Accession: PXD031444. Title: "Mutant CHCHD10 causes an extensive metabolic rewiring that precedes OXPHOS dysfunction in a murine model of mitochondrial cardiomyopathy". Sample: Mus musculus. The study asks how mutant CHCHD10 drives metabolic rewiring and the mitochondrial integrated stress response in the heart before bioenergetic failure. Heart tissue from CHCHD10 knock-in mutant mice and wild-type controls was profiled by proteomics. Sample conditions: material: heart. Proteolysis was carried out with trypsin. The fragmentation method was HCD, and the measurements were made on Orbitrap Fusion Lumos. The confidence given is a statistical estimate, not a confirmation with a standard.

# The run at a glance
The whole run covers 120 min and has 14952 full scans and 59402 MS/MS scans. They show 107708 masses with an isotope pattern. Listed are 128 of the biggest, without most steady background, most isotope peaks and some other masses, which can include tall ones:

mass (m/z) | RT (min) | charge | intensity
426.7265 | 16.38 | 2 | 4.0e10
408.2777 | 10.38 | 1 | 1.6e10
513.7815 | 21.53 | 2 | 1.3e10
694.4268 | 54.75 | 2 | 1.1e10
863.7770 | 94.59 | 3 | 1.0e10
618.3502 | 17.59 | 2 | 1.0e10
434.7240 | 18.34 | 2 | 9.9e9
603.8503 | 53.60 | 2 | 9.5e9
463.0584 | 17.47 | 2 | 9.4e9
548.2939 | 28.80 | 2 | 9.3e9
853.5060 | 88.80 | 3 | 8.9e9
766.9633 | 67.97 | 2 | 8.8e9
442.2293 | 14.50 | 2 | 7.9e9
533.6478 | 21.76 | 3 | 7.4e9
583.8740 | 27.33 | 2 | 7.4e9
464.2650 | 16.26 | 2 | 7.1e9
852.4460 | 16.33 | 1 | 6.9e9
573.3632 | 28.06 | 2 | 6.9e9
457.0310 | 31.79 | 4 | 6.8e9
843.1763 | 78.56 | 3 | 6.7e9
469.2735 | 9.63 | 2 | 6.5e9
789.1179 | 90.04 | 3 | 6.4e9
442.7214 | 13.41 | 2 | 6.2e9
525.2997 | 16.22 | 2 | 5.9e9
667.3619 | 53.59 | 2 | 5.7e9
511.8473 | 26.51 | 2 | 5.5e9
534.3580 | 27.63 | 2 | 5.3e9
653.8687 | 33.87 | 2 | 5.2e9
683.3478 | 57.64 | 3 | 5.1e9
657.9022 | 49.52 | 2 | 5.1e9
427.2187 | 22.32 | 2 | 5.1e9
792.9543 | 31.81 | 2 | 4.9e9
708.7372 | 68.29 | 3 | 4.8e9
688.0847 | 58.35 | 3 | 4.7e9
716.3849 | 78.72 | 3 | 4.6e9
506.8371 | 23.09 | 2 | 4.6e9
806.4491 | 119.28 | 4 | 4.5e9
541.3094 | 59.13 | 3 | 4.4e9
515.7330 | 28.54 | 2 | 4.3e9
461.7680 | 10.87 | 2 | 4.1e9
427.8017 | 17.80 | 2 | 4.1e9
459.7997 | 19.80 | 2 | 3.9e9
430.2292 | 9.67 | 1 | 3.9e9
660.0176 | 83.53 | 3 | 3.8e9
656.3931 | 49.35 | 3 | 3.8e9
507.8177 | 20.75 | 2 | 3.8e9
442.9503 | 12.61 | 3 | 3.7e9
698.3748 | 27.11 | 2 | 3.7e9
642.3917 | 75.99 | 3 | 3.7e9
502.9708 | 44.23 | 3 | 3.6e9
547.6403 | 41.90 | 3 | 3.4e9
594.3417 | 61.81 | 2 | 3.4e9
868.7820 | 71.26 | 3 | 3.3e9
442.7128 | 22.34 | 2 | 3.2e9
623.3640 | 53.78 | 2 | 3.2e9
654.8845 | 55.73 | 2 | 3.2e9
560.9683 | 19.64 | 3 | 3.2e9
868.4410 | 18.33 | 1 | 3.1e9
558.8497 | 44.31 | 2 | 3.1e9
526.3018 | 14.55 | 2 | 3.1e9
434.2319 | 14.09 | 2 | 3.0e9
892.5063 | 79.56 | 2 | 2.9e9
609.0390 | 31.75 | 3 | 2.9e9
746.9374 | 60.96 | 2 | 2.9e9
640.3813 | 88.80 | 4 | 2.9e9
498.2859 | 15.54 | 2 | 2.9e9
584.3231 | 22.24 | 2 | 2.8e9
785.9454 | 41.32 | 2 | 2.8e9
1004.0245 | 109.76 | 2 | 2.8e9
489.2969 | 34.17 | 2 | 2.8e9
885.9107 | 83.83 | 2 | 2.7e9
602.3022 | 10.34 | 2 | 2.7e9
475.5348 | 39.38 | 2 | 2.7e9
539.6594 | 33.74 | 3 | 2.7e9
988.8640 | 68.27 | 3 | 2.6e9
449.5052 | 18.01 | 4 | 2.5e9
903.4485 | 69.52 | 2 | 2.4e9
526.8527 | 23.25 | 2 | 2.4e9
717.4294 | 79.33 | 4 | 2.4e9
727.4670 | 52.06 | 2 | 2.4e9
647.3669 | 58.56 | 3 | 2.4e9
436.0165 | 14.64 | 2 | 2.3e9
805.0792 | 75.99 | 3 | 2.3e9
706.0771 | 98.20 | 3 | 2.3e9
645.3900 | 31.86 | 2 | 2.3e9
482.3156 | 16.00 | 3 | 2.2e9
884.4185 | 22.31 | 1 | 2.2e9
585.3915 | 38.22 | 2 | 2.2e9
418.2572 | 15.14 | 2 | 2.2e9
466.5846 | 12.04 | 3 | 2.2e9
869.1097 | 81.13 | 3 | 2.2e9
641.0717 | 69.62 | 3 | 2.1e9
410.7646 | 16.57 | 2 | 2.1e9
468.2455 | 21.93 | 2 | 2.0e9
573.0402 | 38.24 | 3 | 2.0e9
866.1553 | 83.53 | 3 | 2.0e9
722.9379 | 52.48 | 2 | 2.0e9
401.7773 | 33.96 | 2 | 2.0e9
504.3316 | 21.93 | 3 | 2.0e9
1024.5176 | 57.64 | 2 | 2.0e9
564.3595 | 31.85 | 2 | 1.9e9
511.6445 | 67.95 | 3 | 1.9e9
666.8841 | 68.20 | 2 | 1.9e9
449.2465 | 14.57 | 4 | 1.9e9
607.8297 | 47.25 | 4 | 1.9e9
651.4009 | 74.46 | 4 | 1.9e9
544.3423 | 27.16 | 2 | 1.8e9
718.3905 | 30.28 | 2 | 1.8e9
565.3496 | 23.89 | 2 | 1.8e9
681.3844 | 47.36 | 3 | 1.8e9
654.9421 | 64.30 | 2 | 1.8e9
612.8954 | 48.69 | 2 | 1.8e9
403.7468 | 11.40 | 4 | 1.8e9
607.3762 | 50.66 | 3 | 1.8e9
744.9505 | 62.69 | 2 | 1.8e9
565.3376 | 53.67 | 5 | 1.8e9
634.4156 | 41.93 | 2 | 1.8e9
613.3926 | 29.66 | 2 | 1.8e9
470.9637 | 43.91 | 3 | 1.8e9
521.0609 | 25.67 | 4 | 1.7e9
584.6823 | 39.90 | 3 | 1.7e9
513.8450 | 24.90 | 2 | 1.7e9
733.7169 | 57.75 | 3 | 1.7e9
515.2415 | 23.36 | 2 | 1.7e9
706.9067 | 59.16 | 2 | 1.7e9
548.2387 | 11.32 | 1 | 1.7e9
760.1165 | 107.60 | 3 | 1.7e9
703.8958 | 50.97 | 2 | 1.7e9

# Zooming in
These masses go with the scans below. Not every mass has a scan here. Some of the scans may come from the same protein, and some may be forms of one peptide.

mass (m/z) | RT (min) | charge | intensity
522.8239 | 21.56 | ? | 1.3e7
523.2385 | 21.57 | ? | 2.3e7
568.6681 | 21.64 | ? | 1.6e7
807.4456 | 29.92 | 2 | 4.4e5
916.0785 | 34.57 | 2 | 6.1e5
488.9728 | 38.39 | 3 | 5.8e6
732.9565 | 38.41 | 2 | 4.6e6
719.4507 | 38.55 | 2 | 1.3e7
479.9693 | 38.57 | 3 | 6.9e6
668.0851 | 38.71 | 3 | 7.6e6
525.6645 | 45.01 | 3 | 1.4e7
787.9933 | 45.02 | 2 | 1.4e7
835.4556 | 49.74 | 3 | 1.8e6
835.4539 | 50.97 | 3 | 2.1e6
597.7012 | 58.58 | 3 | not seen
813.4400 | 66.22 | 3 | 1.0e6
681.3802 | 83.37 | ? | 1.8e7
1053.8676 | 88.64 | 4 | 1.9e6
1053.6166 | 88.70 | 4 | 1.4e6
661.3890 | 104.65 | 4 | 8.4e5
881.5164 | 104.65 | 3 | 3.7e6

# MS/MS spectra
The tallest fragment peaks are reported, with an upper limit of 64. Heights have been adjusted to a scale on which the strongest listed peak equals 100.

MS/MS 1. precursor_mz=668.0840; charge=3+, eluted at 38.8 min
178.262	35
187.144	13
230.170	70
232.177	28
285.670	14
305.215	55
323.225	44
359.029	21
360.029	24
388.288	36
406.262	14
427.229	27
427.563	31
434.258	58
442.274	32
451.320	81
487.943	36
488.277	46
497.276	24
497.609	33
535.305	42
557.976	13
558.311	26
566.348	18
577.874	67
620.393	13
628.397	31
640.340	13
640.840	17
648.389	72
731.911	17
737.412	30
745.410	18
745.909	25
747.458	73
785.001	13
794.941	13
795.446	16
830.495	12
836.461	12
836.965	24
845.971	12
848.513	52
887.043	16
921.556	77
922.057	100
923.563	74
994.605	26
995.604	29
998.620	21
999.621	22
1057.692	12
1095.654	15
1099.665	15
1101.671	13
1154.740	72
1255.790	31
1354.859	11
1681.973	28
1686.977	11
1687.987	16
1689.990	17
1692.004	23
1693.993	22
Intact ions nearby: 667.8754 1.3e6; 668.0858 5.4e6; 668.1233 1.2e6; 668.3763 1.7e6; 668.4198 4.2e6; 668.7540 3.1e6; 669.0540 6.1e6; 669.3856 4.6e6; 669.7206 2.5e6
Peak annotations:
ion	m/z
intact tag	305.215
a1	406.262
b1	434.258
y1	451.320
b2	535.305
y5++	577.874
a3	620.393
y6++	628.397
b3	648.389
b4	747.458
y9++	785.001
b5-H2O	830.495
b5	848.513
y4	1057.692
y5	1154.740
y6	1255.790
y7	1354.859
Possible identities:
#1 [TMTpro]-ETLVTPSSK[TMTpro]K[TMTpro] | 99%
Protein: Nascent polypeptide-associated complex subunit alpha, muscle-specific form (Naca, P70670)

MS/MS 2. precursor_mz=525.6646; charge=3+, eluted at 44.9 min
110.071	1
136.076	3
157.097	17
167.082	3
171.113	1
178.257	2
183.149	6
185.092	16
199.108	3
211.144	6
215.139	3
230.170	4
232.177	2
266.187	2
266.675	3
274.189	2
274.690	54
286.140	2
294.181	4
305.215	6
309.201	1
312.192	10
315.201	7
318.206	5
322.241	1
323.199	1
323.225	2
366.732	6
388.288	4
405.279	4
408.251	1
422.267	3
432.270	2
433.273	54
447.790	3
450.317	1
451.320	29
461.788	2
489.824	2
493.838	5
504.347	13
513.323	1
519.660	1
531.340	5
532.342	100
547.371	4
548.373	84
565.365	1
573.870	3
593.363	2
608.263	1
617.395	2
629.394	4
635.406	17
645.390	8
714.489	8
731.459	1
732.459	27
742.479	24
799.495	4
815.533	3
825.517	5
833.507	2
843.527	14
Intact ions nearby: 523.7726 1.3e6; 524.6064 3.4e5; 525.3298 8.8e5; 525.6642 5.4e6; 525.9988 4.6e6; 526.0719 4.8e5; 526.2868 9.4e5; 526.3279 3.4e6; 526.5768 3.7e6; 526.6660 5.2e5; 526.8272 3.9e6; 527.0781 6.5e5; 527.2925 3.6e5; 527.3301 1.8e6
Peak annotations:
ion	m/z
int PS-CO	157.097
int PS-H2O	167.082
int TP-CO	171.113
int PL-CO	183.149
int PS	185.092
int TP	199.108
int PL	211.144
int LT	215.139
y2++	274.690
int TPS	286.140
int PLT-H2O	294.181
intact tag	305.215
y3-H2O++	309.201
int PLT	312.192
y3++	318.206
y4++	366.732
a1	405.279
y5-H2O++	408.251
b1	433.273
y1	451.320
a2	504.347
y7-H2O++	513.323
p-H2O+++	519.660
b2	532.342
y2	548.373
y3-H2O	617.395
b3	629.394
y3	635.406
a4	714.489
y4	732.459
b4	742.479
a5	815.533
b5-H2O	825.517
y5	833.507
b5	843.527
Possible identities:
#1 [TMTpro]-QVPLTPSPK[TMTpro] | 99%
Protein: Nascent polypeptide-associated complex subunit alpha, muscle-specific form (Naca, P70670)

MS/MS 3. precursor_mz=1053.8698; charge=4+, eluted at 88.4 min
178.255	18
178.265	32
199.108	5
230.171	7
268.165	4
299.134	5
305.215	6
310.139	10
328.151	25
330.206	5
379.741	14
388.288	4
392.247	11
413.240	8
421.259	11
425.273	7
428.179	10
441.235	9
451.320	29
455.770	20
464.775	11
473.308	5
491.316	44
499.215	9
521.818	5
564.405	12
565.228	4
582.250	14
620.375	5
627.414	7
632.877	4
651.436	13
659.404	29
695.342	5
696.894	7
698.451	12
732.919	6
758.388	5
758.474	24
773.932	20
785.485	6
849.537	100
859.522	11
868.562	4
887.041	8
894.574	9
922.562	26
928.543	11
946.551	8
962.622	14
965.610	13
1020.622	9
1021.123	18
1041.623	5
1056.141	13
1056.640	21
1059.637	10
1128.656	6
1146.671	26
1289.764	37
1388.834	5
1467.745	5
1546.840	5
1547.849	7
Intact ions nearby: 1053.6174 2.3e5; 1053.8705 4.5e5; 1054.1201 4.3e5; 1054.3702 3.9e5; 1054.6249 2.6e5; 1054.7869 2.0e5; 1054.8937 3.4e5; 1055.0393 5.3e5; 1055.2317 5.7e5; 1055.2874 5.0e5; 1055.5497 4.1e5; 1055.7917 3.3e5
Peak annotations:
ion	m/z
int PT	199.108
int VPA	268.165
int PSN	299.134
intact tag	305.215
int PTE-H2O	310.139
int PTE	328.151
b1	392.247
y5++	425.273
int PSNE	428.179
int PTEI	441.235
y1	451.320
b2-H2O	473.308
b2	491.316
int PSNEA	499.215
y2	564.405
int PPK[TMTpro]	627.414
y3	651.436
b4	659.404
int PPK[TMTpro]A	698.451
b5	758.474
y5	849.537
b6	859.522
int PK[TMTpro]APVA	868.562
b12++	887.041
int PPK[TMTpro]APV	894.574
b13++	922.562
b7-H2O	928.543
b7	946.551
y6	962.622
b15++	1020.622
b15++ isotope	1021.123
b8-H2O	1041.623
b16++	1056.141
b16++ isotope	1056.640
b8	1059.637
b9-H2O	1128.656
b9	1146.671
y9	1289.764
y10	1388.834
Possible identities:
#1 [TMTpro]-SVPAVTSLSPPK[TMTpro]APVAPSNEATIVPTEIPTSLK[TMTpro] with an M+1 precursor | 95%
Protein: Nascent polypeptide-associated complex subunit alpha, muscle-specific form (Naca, P70670)

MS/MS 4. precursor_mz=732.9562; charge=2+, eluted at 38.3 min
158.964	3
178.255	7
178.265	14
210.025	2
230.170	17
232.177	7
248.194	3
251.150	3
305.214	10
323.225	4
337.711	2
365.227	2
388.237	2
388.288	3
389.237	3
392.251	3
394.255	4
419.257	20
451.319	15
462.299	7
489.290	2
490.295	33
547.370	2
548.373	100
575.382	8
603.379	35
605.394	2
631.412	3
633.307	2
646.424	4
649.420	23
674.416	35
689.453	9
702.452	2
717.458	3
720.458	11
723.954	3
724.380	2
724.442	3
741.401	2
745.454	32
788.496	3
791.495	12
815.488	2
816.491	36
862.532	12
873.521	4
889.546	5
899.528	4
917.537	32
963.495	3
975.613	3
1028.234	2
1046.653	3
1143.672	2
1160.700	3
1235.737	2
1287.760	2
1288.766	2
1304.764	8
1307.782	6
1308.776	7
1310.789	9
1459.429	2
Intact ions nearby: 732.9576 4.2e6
Peak annotations:
ion	m/z
intact tag	305.214
b1	419.257
y1	451.319
a2	462.299
b2	490.295
y2	548.373
a3	575.382
b3	603.379
y3-H2O	631.412
a4	646.424
y3	649.420
b4	674.416
y4-H2O	702.452
a5	717.458
y4	720.458
p-H2O++	723.954
p-NH3++	724.442
b5	745.454
a6	788.496
y5	791.495
b6	816.491
y6	862.532
a7	889.546
b7-H2O	899.528
b7	917.537
y7	975.613
y8	1046.653
Possible identities:
#1 [TMTpro]-NALAAATPK[TMTpro] | 99%
Protein: Nascent polypeptide-associated complex subunit alpha, muscle-specific form (Naca, P70670)

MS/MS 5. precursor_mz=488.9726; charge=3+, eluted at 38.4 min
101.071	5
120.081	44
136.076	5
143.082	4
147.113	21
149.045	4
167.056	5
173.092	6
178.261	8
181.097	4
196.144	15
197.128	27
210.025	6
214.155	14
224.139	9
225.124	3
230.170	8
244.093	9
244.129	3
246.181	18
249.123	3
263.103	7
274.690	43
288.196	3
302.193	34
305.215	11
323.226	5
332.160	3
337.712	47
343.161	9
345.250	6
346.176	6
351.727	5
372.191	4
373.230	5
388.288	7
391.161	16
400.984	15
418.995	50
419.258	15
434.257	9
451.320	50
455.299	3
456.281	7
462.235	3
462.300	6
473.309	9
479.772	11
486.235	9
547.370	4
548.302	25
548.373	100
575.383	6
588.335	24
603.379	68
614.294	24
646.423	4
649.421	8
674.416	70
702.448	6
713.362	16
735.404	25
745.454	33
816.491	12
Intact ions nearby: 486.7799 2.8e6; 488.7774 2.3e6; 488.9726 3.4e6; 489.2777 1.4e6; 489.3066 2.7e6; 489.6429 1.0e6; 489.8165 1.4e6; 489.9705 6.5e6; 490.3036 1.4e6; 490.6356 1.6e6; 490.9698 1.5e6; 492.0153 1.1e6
The same neutral mass as scan 4, in a different charge state and at about the same time. Shared peaks include scan 4's b1, b3, b4, b5, b6, y1, y2 and y3.
Peak annotations:
ion	m/z
int AA	143.082
int AT	173.092
int AAT	244.129
y2++	274.690
intact tag	305.215
y4-H2O++	351.727
b1	419.258
y1	451.320
a2	462.300
y2	548.373
a3	575.383
b3	603.379
a4	646.423
y3	649.421
b4	674.416
y4-H2O	702.448
b5	745.454
b6	816.491
Possible identities:
#1 [TMTpro]-NALAAATPK[TMTpro] | 99%
Protein: Nascent polypeptide-associated complex subunit alpha, muscle-specific form (Naca, P70670)

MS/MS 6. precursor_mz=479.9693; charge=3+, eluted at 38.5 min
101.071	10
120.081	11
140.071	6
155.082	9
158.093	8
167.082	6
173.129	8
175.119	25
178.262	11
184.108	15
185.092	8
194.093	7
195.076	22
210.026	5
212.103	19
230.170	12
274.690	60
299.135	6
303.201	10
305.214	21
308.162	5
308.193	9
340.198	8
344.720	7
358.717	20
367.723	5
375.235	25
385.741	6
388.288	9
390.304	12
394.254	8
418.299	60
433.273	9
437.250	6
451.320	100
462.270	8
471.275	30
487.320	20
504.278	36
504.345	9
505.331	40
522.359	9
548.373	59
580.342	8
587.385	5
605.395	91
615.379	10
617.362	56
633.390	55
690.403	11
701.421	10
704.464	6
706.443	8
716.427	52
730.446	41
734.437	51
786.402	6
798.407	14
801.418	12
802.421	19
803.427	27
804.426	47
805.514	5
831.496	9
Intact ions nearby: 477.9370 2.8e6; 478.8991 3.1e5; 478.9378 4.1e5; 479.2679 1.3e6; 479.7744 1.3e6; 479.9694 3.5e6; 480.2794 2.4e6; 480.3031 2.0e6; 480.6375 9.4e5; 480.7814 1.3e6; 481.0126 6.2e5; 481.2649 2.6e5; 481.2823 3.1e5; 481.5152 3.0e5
Peak annotations:
ion	m/z
Q immonium	101.071
int GP	155.082
y2++	274.690
y3++	303.201
intact tag	305.214
a1	390.304
y5-H2O++	394.254
b1	418.299
y1	451.320
b2-H2O	487.320
b2	505.331
y2	548.373
y3-H2O	587.385
y3	605.395
b3-H2O	615.379
b3	633.390
y4	704.464
a4	706.443
b4-H2O	716.427
b4	734.437
y5	805.514
Possible identities:
#1 [TMTpro]-LSQTVGPK[TMTpro] | 99%
Protein: Nascent polypeptide-associated complex subunit alpha, muscle-specific form (Naca, P70670)

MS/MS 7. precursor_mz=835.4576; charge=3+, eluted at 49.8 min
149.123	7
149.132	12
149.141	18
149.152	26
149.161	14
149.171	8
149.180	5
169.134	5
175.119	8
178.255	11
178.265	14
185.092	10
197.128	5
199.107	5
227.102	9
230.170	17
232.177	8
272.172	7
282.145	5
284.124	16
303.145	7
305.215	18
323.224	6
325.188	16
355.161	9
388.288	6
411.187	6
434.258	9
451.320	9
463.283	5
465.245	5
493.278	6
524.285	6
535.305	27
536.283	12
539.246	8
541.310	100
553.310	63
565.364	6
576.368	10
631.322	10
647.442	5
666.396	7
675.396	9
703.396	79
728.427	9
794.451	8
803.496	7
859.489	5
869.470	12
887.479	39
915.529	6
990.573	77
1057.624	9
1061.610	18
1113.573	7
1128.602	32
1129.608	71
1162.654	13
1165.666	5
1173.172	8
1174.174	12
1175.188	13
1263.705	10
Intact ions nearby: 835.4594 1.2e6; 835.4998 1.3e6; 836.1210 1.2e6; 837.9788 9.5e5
Peak annotations:
ion	m/z
int PV-CO	169.134
y1	175.119
int PS	185.092
int PV	197.128
int TP	199.107
int PE	227.102
y2	272.172
int PSP	282.145
int PEG	284.124
intact tag	305.215
y6-NH3++	325.188
int PEGA	355.161
int PSPE	411.187
b1	434.258
b2	535.305
y5-NH3	536.283
int PSPEGA	539.246
y5	553.310
y6	666.396
a4	675.396
b4	703.396
y7	794.451
a6	859.489
b6-H2O	869.470
b6	887.479
y9	990.573
y10	1061.610
b8	1113.573
y11	1162.654
y12	1263.705
Possible identities:
#1 [TMTpro]-ETPAPSPEGATTAPVQIPPSPR | 90%
Protein: Nascent polypeptide-associated complex subunit alpha, muscle-specific form (Naca, P70670)

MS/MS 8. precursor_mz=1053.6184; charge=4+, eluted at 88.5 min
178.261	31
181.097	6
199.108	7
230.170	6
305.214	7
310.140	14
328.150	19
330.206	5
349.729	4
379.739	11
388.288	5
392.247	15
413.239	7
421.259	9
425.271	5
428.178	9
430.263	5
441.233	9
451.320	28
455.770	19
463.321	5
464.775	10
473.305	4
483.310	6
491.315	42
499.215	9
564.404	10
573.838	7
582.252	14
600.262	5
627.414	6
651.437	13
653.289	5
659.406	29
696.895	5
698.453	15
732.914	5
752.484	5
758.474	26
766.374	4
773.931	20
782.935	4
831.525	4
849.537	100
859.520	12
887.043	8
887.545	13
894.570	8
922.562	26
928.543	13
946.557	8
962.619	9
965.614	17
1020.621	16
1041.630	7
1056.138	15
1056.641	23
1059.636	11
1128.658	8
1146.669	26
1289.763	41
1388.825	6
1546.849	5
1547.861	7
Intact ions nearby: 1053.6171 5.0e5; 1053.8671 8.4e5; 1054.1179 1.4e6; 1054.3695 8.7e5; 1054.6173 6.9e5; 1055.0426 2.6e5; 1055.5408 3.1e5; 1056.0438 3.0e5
Peak annotations:
ion	m/z
int PT-H2O	181.097
int PT	199.108
intact tag	305.214
int PTE-H2O	310.140
int PTE	328.150
b1	392.247
y5++	425.271
int PSNE	428.178
int PTEI	441.233
y1	451.320
a2	463.321
b2-H2O	473.305
b2	491.315
int PSNEA	499.215
y2	564.404
int PSNEAT	600.262
int PPK[TMTpro]	627.414
y3	651.437
b4	659.406
int PPK[TMTpro]A	698.453
y4	752.484
b5	758.474
y5-H2O	831.525
y5	849.537
b6	859.520
b12++	887.043
b12++ isotope	887.545
int PPK[TMTpro]APV	894.570
b13++	922.562
b7-H2O	928.543
b7	946.557
y6	962.619
b15++	1020.621
b8-H2O	1041.630
b16++	1056.138
b16++ isotope	1056.641
b8	1059.636
b9-H2O	1128.658
b9	1146.669
y9	1289.763
y10	1388.825
Possible identities:
#1 [TMTpro]-SVPAVTSLSPPK[TMTpro]APVAPSNEATIVPTEIPTSLK[TMTpro] | 99%
Protein: Nascent polypeptide-associated complex subunit alpha, muscle-specific form (Naca, P70670)

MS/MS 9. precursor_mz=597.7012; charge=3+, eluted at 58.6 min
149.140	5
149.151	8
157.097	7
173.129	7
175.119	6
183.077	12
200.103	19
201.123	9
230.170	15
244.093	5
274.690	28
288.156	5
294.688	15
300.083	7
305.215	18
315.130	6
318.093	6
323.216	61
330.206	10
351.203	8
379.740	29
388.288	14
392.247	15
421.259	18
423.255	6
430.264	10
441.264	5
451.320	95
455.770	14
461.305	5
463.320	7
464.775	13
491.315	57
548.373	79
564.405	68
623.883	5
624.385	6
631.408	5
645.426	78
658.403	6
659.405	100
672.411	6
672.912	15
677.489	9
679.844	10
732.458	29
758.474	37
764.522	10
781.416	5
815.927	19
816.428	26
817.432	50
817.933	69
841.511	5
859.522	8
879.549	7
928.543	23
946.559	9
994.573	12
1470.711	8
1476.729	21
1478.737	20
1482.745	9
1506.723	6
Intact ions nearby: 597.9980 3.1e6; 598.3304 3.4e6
Against scan 8, this peptide measures about 2420.36 Da lighter. Recurring here: scan 8's b1, b2, b4, b5, b6, b7 and y1.
Peak annotations:
ion	m/z
int VT-CO	173.129
int VT	201.123
y2++	274.690
int VTS	288.156
intact tag	305.215
y3++	323.216
b1	392.247
y1	451.320
a2	463.320
b2	491.315
y2	548.373
a4	631.408
y3	645.426
b4	659.405
y4	732.458
b5	758.474
b6-H2O	841.511
b6	859.522
b7-H2O	928.543
b7	946.559
Possible identities:
#1 [TMTpro]-SVPAVTSLSPPK[TMTpro] | 99%
Protein: Nascent polypeptide-associated complex subunit alpha, muscle-specific form (Naca, P70670)

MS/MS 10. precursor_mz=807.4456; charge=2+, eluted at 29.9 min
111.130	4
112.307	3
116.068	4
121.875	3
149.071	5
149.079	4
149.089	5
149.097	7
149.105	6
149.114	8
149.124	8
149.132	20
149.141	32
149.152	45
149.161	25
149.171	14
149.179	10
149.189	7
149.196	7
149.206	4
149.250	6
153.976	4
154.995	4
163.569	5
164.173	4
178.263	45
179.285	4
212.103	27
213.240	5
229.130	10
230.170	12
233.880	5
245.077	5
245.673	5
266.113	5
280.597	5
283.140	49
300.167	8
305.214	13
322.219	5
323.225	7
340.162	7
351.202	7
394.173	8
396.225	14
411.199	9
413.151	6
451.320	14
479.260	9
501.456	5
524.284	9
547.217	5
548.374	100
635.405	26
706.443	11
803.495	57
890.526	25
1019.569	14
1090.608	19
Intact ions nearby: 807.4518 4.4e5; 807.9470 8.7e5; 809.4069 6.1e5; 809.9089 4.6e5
Peak annotations:
ion	m/z
int APN	283.140
intact tag	305.214
b4	340.162
b5-NH3	394.173
int PNAL	396.225
b5	411.199
y1	451.320
b6	524.284
y2	548.374
y3	635.405
y4	706.443
y5	803.495
y6	890.526
y7	1019.569
y8	1090.608
Possible identities:
#1 GAPNALAESPASPK[TMTpro] | 99%
Protein: Nascent polypeptide-associated complex subunit alpha, muscle-specific form (Naca, P70670)

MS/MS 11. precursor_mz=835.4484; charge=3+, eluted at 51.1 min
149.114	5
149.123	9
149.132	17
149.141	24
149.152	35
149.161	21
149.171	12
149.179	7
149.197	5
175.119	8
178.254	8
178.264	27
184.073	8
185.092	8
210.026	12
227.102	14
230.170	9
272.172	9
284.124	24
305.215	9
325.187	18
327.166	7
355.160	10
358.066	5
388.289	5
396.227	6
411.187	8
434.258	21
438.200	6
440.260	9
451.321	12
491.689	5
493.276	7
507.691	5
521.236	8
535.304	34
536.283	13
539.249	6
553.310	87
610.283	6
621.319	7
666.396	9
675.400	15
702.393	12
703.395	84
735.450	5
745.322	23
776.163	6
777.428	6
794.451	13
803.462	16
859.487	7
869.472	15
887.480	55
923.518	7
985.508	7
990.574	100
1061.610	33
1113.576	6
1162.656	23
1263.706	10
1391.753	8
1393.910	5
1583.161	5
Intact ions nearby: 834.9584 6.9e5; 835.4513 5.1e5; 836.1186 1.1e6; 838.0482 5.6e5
The same precursor as scan 7. Recurring here: that scan's y2, y5, y6, y7, y9, y10, y11 and y12.
Peak annotations:
ion	m/z
y1	175.119
int PS	185.092
int PE	227.102
y2	272.172
int PEG	284.124
intact tag	305.215
y6-NH3++	325.187
int PEGA	355.160
int APVQ	396.227
int PSPE	411.187
b1	434.258
b2	535.304
y5-NH3	536.283
int PSPEGA	539.249
y5	553.310
y6	666.396
a4	675.400
b4	703.395
y7-NH3	777.428
y7	794.451
a6	859.487
b6-H2O	869.472
b6	887.480
y9	990.574
y10	1061.610
b8	1113.576
y11	1162.656
y12	1263.706
y14	1391.753
Possible identities:
#1 [TMTpro]-ETPAPSPEGATTAPVQIPPSPR | 99%
Protein: Nascent polypeptide-associated complex subunit alpha, muscle-specific form (Naca, P70670)

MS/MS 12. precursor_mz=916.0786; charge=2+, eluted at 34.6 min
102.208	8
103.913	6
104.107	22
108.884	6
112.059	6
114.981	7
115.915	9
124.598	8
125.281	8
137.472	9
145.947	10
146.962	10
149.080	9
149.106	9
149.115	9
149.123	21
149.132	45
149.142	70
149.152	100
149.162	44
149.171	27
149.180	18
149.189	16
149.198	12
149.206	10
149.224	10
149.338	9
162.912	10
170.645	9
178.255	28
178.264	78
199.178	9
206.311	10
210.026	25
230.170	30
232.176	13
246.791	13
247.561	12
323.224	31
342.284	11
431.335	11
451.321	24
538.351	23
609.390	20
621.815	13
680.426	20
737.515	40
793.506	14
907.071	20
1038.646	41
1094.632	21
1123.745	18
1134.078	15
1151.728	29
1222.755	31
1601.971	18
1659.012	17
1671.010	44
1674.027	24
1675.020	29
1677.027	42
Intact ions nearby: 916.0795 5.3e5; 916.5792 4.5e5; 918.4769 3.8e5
Peak annotations:
ion	m/z
y1	451.321
y2	538.351
y3	609.390
y4	680.426
b1	737.515
y5	793.506
p-H2O++	907.071
b4	1038.646
y8	1094.632
b5	1151.728
b6	1222.755
Possible identities:
#1 [TMTpro]-K[TMTpro]ATEIAASK[TMTpro] | 99%
Protein: Nascent polypeptide-associated complex subunit alpha, muscle-specific form (Naca, P70670)

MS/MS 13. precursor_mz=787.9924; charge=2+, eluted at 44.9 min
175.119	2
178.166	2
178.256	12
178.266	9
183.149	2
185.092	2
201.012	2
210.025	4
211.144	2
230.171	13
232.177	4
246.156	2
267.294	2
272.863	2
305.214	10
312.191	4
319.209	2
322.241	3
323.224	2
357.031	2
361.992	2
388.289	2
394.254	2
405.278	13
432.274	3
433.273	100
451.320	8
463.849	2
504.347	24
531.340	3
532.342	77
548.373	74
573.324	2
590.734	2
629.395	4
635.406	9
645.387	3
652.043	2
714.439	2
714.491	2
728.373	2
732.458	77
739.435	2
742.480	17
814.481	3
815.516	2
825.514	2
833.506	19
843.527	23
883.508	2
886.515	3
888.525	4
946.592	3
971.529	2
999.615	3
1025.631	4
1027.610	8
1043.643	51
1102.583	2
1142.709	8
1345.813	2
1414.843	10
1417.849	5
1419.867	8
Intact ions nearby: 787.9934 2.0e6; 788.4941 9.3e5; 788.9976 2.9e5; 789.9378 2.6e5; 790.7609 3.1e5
Same neutral mass as scan 2, in a different charge state and at about the same time. Shared peaks include that scan's b3, b4, b5, y1, y2, y3, y4 and y5.
Peak annotations:
ion	m/z
int PL-CO	183.149
int PS	185.092
int PL	211.144
intact tag	305.214
int PLT	312.191
a1	405.278
b1	433.273
y1	451.320
a2	504.347
b2	532.342
y2	548.373
b3	629.395
y3	635.406
y4	732.458
b4	742.480
b5-H2O	825.514
y5	833.506
b5	843.527
y6	946.592
a7	999.615
y7-H2O	1025.631
b7	1027.610
y7	1043.643
y8	1142.709
Possible identities:
#1 [TMTpro]-QVPLTPSPK[TMTpro] | 99%
Protein: Nascent polypeptide-associated complex subunit alpha, muscle-specific form (Naca, P70670)

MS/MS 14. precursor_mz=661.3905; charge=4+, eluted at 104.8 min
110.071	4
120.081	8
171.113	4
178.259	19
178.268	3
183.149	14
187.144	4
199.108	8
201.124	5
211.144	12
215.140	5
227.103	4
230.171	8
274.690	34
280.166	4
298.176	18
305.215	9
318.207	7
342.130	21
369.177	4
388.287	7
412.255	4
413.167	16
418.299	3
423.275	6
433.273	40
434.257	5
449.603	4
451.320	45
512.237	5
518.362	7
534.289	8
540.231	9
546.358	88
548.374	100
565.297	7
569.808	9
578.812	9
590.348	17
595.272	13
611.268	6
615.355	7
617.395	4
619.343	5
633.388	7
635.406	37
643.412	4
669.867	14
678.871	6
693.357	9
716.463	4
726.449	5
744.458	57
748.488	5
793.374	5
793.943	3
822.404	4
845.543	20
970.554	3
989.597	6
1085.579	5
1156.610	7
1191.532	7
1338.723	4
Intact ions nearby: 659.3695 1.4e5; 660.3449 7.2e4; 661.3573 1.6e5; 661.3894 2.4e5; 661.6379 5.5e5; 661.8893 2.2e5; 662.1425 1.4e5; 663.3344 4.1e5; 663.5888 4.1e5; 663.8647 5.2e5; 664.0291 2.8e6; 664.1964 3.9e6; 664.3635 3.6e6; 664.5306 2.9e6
Peak annotations:
ion	m/z
int AV	171.113
int IP-CO	183.149
int TI-CO	187.144
int PT	199.108
int VT	201.124
int IP	211.144
int TI	215.140
int PE	227.103
y2++	274.690
int SPL-H2O	280.166
int SPL	298.176
intact tag	305.215
y3++	318.207
int PED	342.130
int PEDA	413.167
y5++	423.275
b1	433.273
y1	451.320
int PEDAV	512.237
a2	518.362
int PTPED	540.231
b2	546.358
y2	548.374
int PTPEDA	611.268
y3-H2O	617.395
y3	635.406
b3	643.412
a4	716.463
b4-H2O	726.449
b4	744.458
y4	748.488
y5	845.543
b6	970.554
y7	989.597
b7	1085.579
b8	1156.610
b10-H2O	1338.723
Possible identities:
#1 [TMTpro]-QIPTPEDAVTILAGSPLSPK[TMTpro] | 99%
Protein: Nascent polypeptide-associated complex subunit alpha, muscle-specific form (Naca, P70670)

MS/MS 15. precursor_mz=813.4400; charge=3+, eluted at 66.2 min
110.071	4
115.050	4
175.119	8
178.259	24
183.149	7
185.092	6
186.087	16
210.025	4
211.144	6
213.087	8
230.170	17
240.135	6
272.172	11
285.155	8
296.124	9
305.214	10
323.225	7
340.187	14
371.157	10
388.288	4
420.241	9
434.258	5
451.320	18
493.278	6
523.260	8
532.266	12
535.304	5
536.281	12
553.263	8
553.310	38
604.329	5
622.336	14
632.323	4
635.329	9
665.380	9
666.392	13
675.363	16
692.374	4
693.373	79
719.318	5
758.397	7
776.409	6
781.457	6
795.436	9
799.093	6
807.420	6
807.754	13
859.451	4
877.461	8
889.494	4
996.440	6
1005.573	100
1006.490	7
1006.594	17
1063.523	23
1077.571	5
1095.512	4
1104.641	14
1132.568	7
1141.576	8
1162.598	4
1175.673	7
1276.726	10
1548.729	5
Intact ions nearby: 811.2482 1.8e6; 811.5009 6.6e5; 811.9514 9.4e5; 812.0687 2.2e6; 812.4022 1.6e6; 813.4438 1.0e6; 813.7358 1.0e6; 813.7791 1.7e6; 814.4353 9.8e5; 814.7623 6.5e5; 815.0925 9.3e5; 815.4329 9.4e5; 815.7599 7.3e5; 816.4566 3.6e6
Peak annotations:
ion	m/z
y1	175.119
int PL-CO	183.149
int PS	185.092
int PL	211.144
y2	272.172
intact tag	305.214
int PLE	340.187
int PSEG	371.157
b1	434.258
b2	535.304
y5-NH3	536.281
y5	553.310
b3-H2O	604.329
b3	622.336
a4	665.380
y6	666.392
b4-H2O	675.363
b4	693.373
y7	795.436
b6-H2O	859.451
b6	877.461
y9	1005.573
b8	1063.523
y10	1104.641
b9	1162.598
y11	1175.673
y12	1276.726
Possible identities:
#1 [TMTpro]-ETSAPSEGVTAVPLEIPPSPR | 99%
Protein: Nascent polypeptide-associated complex subunit alpha, muscle-specific form (Naca, P70670)

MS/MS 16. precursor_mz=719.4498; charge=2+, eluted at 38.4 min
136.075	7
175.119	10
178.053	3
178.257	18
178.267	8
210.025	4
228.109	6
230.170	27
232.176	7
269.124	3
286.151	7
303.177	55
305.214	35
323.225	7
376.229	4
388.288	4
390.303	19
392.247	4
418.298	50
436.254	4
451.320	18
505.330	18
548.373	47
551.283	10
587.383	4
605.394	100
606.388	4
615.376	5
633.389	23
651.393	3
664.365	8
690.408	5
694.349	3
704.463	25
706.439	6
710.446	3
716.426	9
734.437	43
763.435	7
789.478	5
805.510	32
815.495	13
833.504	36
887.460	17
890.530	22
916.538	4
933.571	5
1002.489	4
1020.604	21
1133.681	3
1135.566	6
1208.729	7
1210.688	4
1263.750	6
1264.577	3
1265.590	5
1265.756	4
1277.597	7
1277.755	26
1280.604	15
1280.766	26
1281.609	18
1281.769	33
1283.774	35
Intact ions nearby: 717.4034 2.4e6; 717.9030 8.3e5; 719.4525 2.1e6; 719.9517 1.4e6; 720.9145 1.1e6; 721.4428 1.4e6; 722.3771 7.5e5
Same neutral mass as scan 6, at another charge and at about the same time. The peaks in common include that scan's b2, b3, b4, y1, y2, y3, y4 and y5.
Peak annotations:
ion	m/z
intact tag	305.214
a1	390.303
b1	418.298
y1	451.320
b2	505.330
y2	548.373
y3-H2O	587.383
y3	605.394
b3-H2O	615.376
b3	633.389
y4	704.463
a4	706.439
p-H2O++	710.446
b4-H2O	716.426
b4	734.437
y5	805.510
b5-H2O	815.495
b5	833.504
b6	890.530
y6-NH3	916.538
y6	933.571
y7	1020.604
Possible identities:
#1 [TMTpro]-LSQTVGPK[TMTpro] | 99%
Protein: Nascent polypeptide-associated complex subunit alpha, muscle-specific form (Naca, P70670)

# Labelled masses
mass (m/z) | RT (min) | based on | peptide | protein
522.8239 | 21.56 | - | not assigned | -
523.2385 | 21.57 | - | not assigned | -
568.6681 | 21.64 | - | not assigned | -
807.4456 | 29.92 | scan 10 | GAPNALAESPASPK[TMTpro] | Naca
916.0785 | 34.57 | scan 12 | [TMTpro]-K[TMTpro]ATEIAASK[TMTpro] | Naca
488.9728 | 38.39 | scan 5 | [TMTpro]-NALAAATPK[TMTpro] | Naca
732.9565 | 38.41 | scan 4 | [TMTpro]-NALAAATPK[TMTpro] | Naca
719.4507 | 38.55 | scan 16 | [TMTpro]-LSQTVGPK[TMTpro] | Naca
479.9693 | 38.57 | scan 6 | [TMTpro]-LSQTVGPK[TMTpro] | Naca
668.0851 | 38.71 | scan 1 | [TMTpro]-ETLVTPSSK[TMTpro]K[TMTpro] | Naca
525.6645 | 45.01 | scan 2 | [TMTpro]-QVPLTPSPK[TMTpro] | Naca
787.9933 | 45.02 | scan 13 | [TMTpro]-QVPLTPSPK[TMTpro] | Naca
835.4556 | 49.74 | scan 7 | [TMTpro]-ETPAPSPEGATTAPVQIPPSPR | Naca
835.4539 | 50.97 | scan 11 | [TMTpro]-ETPAPSPEGATTAPVQIPPSPR | Naca
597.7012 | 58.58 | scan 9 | [TMTpro]-SVPAVTSLSPPK[TMTpro] | Naca
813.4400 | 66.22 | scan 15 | [TMTpro]-ETSAPSEGVTAVPLEIPPSPR | Naca
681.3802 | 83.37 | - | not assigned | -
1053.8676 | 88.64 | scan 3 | [TMTpro]-SVPAVTSLSPPK[TMTpro]APVAPSNEATIVPTEIPTSLK[TMTpro] with an M+1 precursor | Naca
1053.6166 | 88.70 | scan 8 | [TMTpro]-SVPAVTSLSPPK[TMTpro]APVAPSNEATIVPTEIPTSLK[TMTpro] | Naca
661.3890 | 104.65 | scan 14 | [TMTpro]-QIPTPEDAVTILAGSPLSPK[TMTpro] | Naca
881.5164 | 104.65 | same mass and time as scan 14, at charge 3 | [TMTpro]-QIPTPEDAVTILAGSPLSPK[TMTpro] | Naca

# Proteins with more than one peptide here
- Scans 1, 2, 3, 4, 5, 6, 7, 8, 9, 10, 11, 12, 13, 14, 15 and 16: 11 peptides of Nascent polypeptide-associated complex subunit alpha, muscle-specific form (Naca, P70670). These scans cover residues 843-884, 918-926, 1160-1179, 1274-1287, 1333-1353, 1363-1384, 1426-1443 and 1472-1480 of its 2187 residues.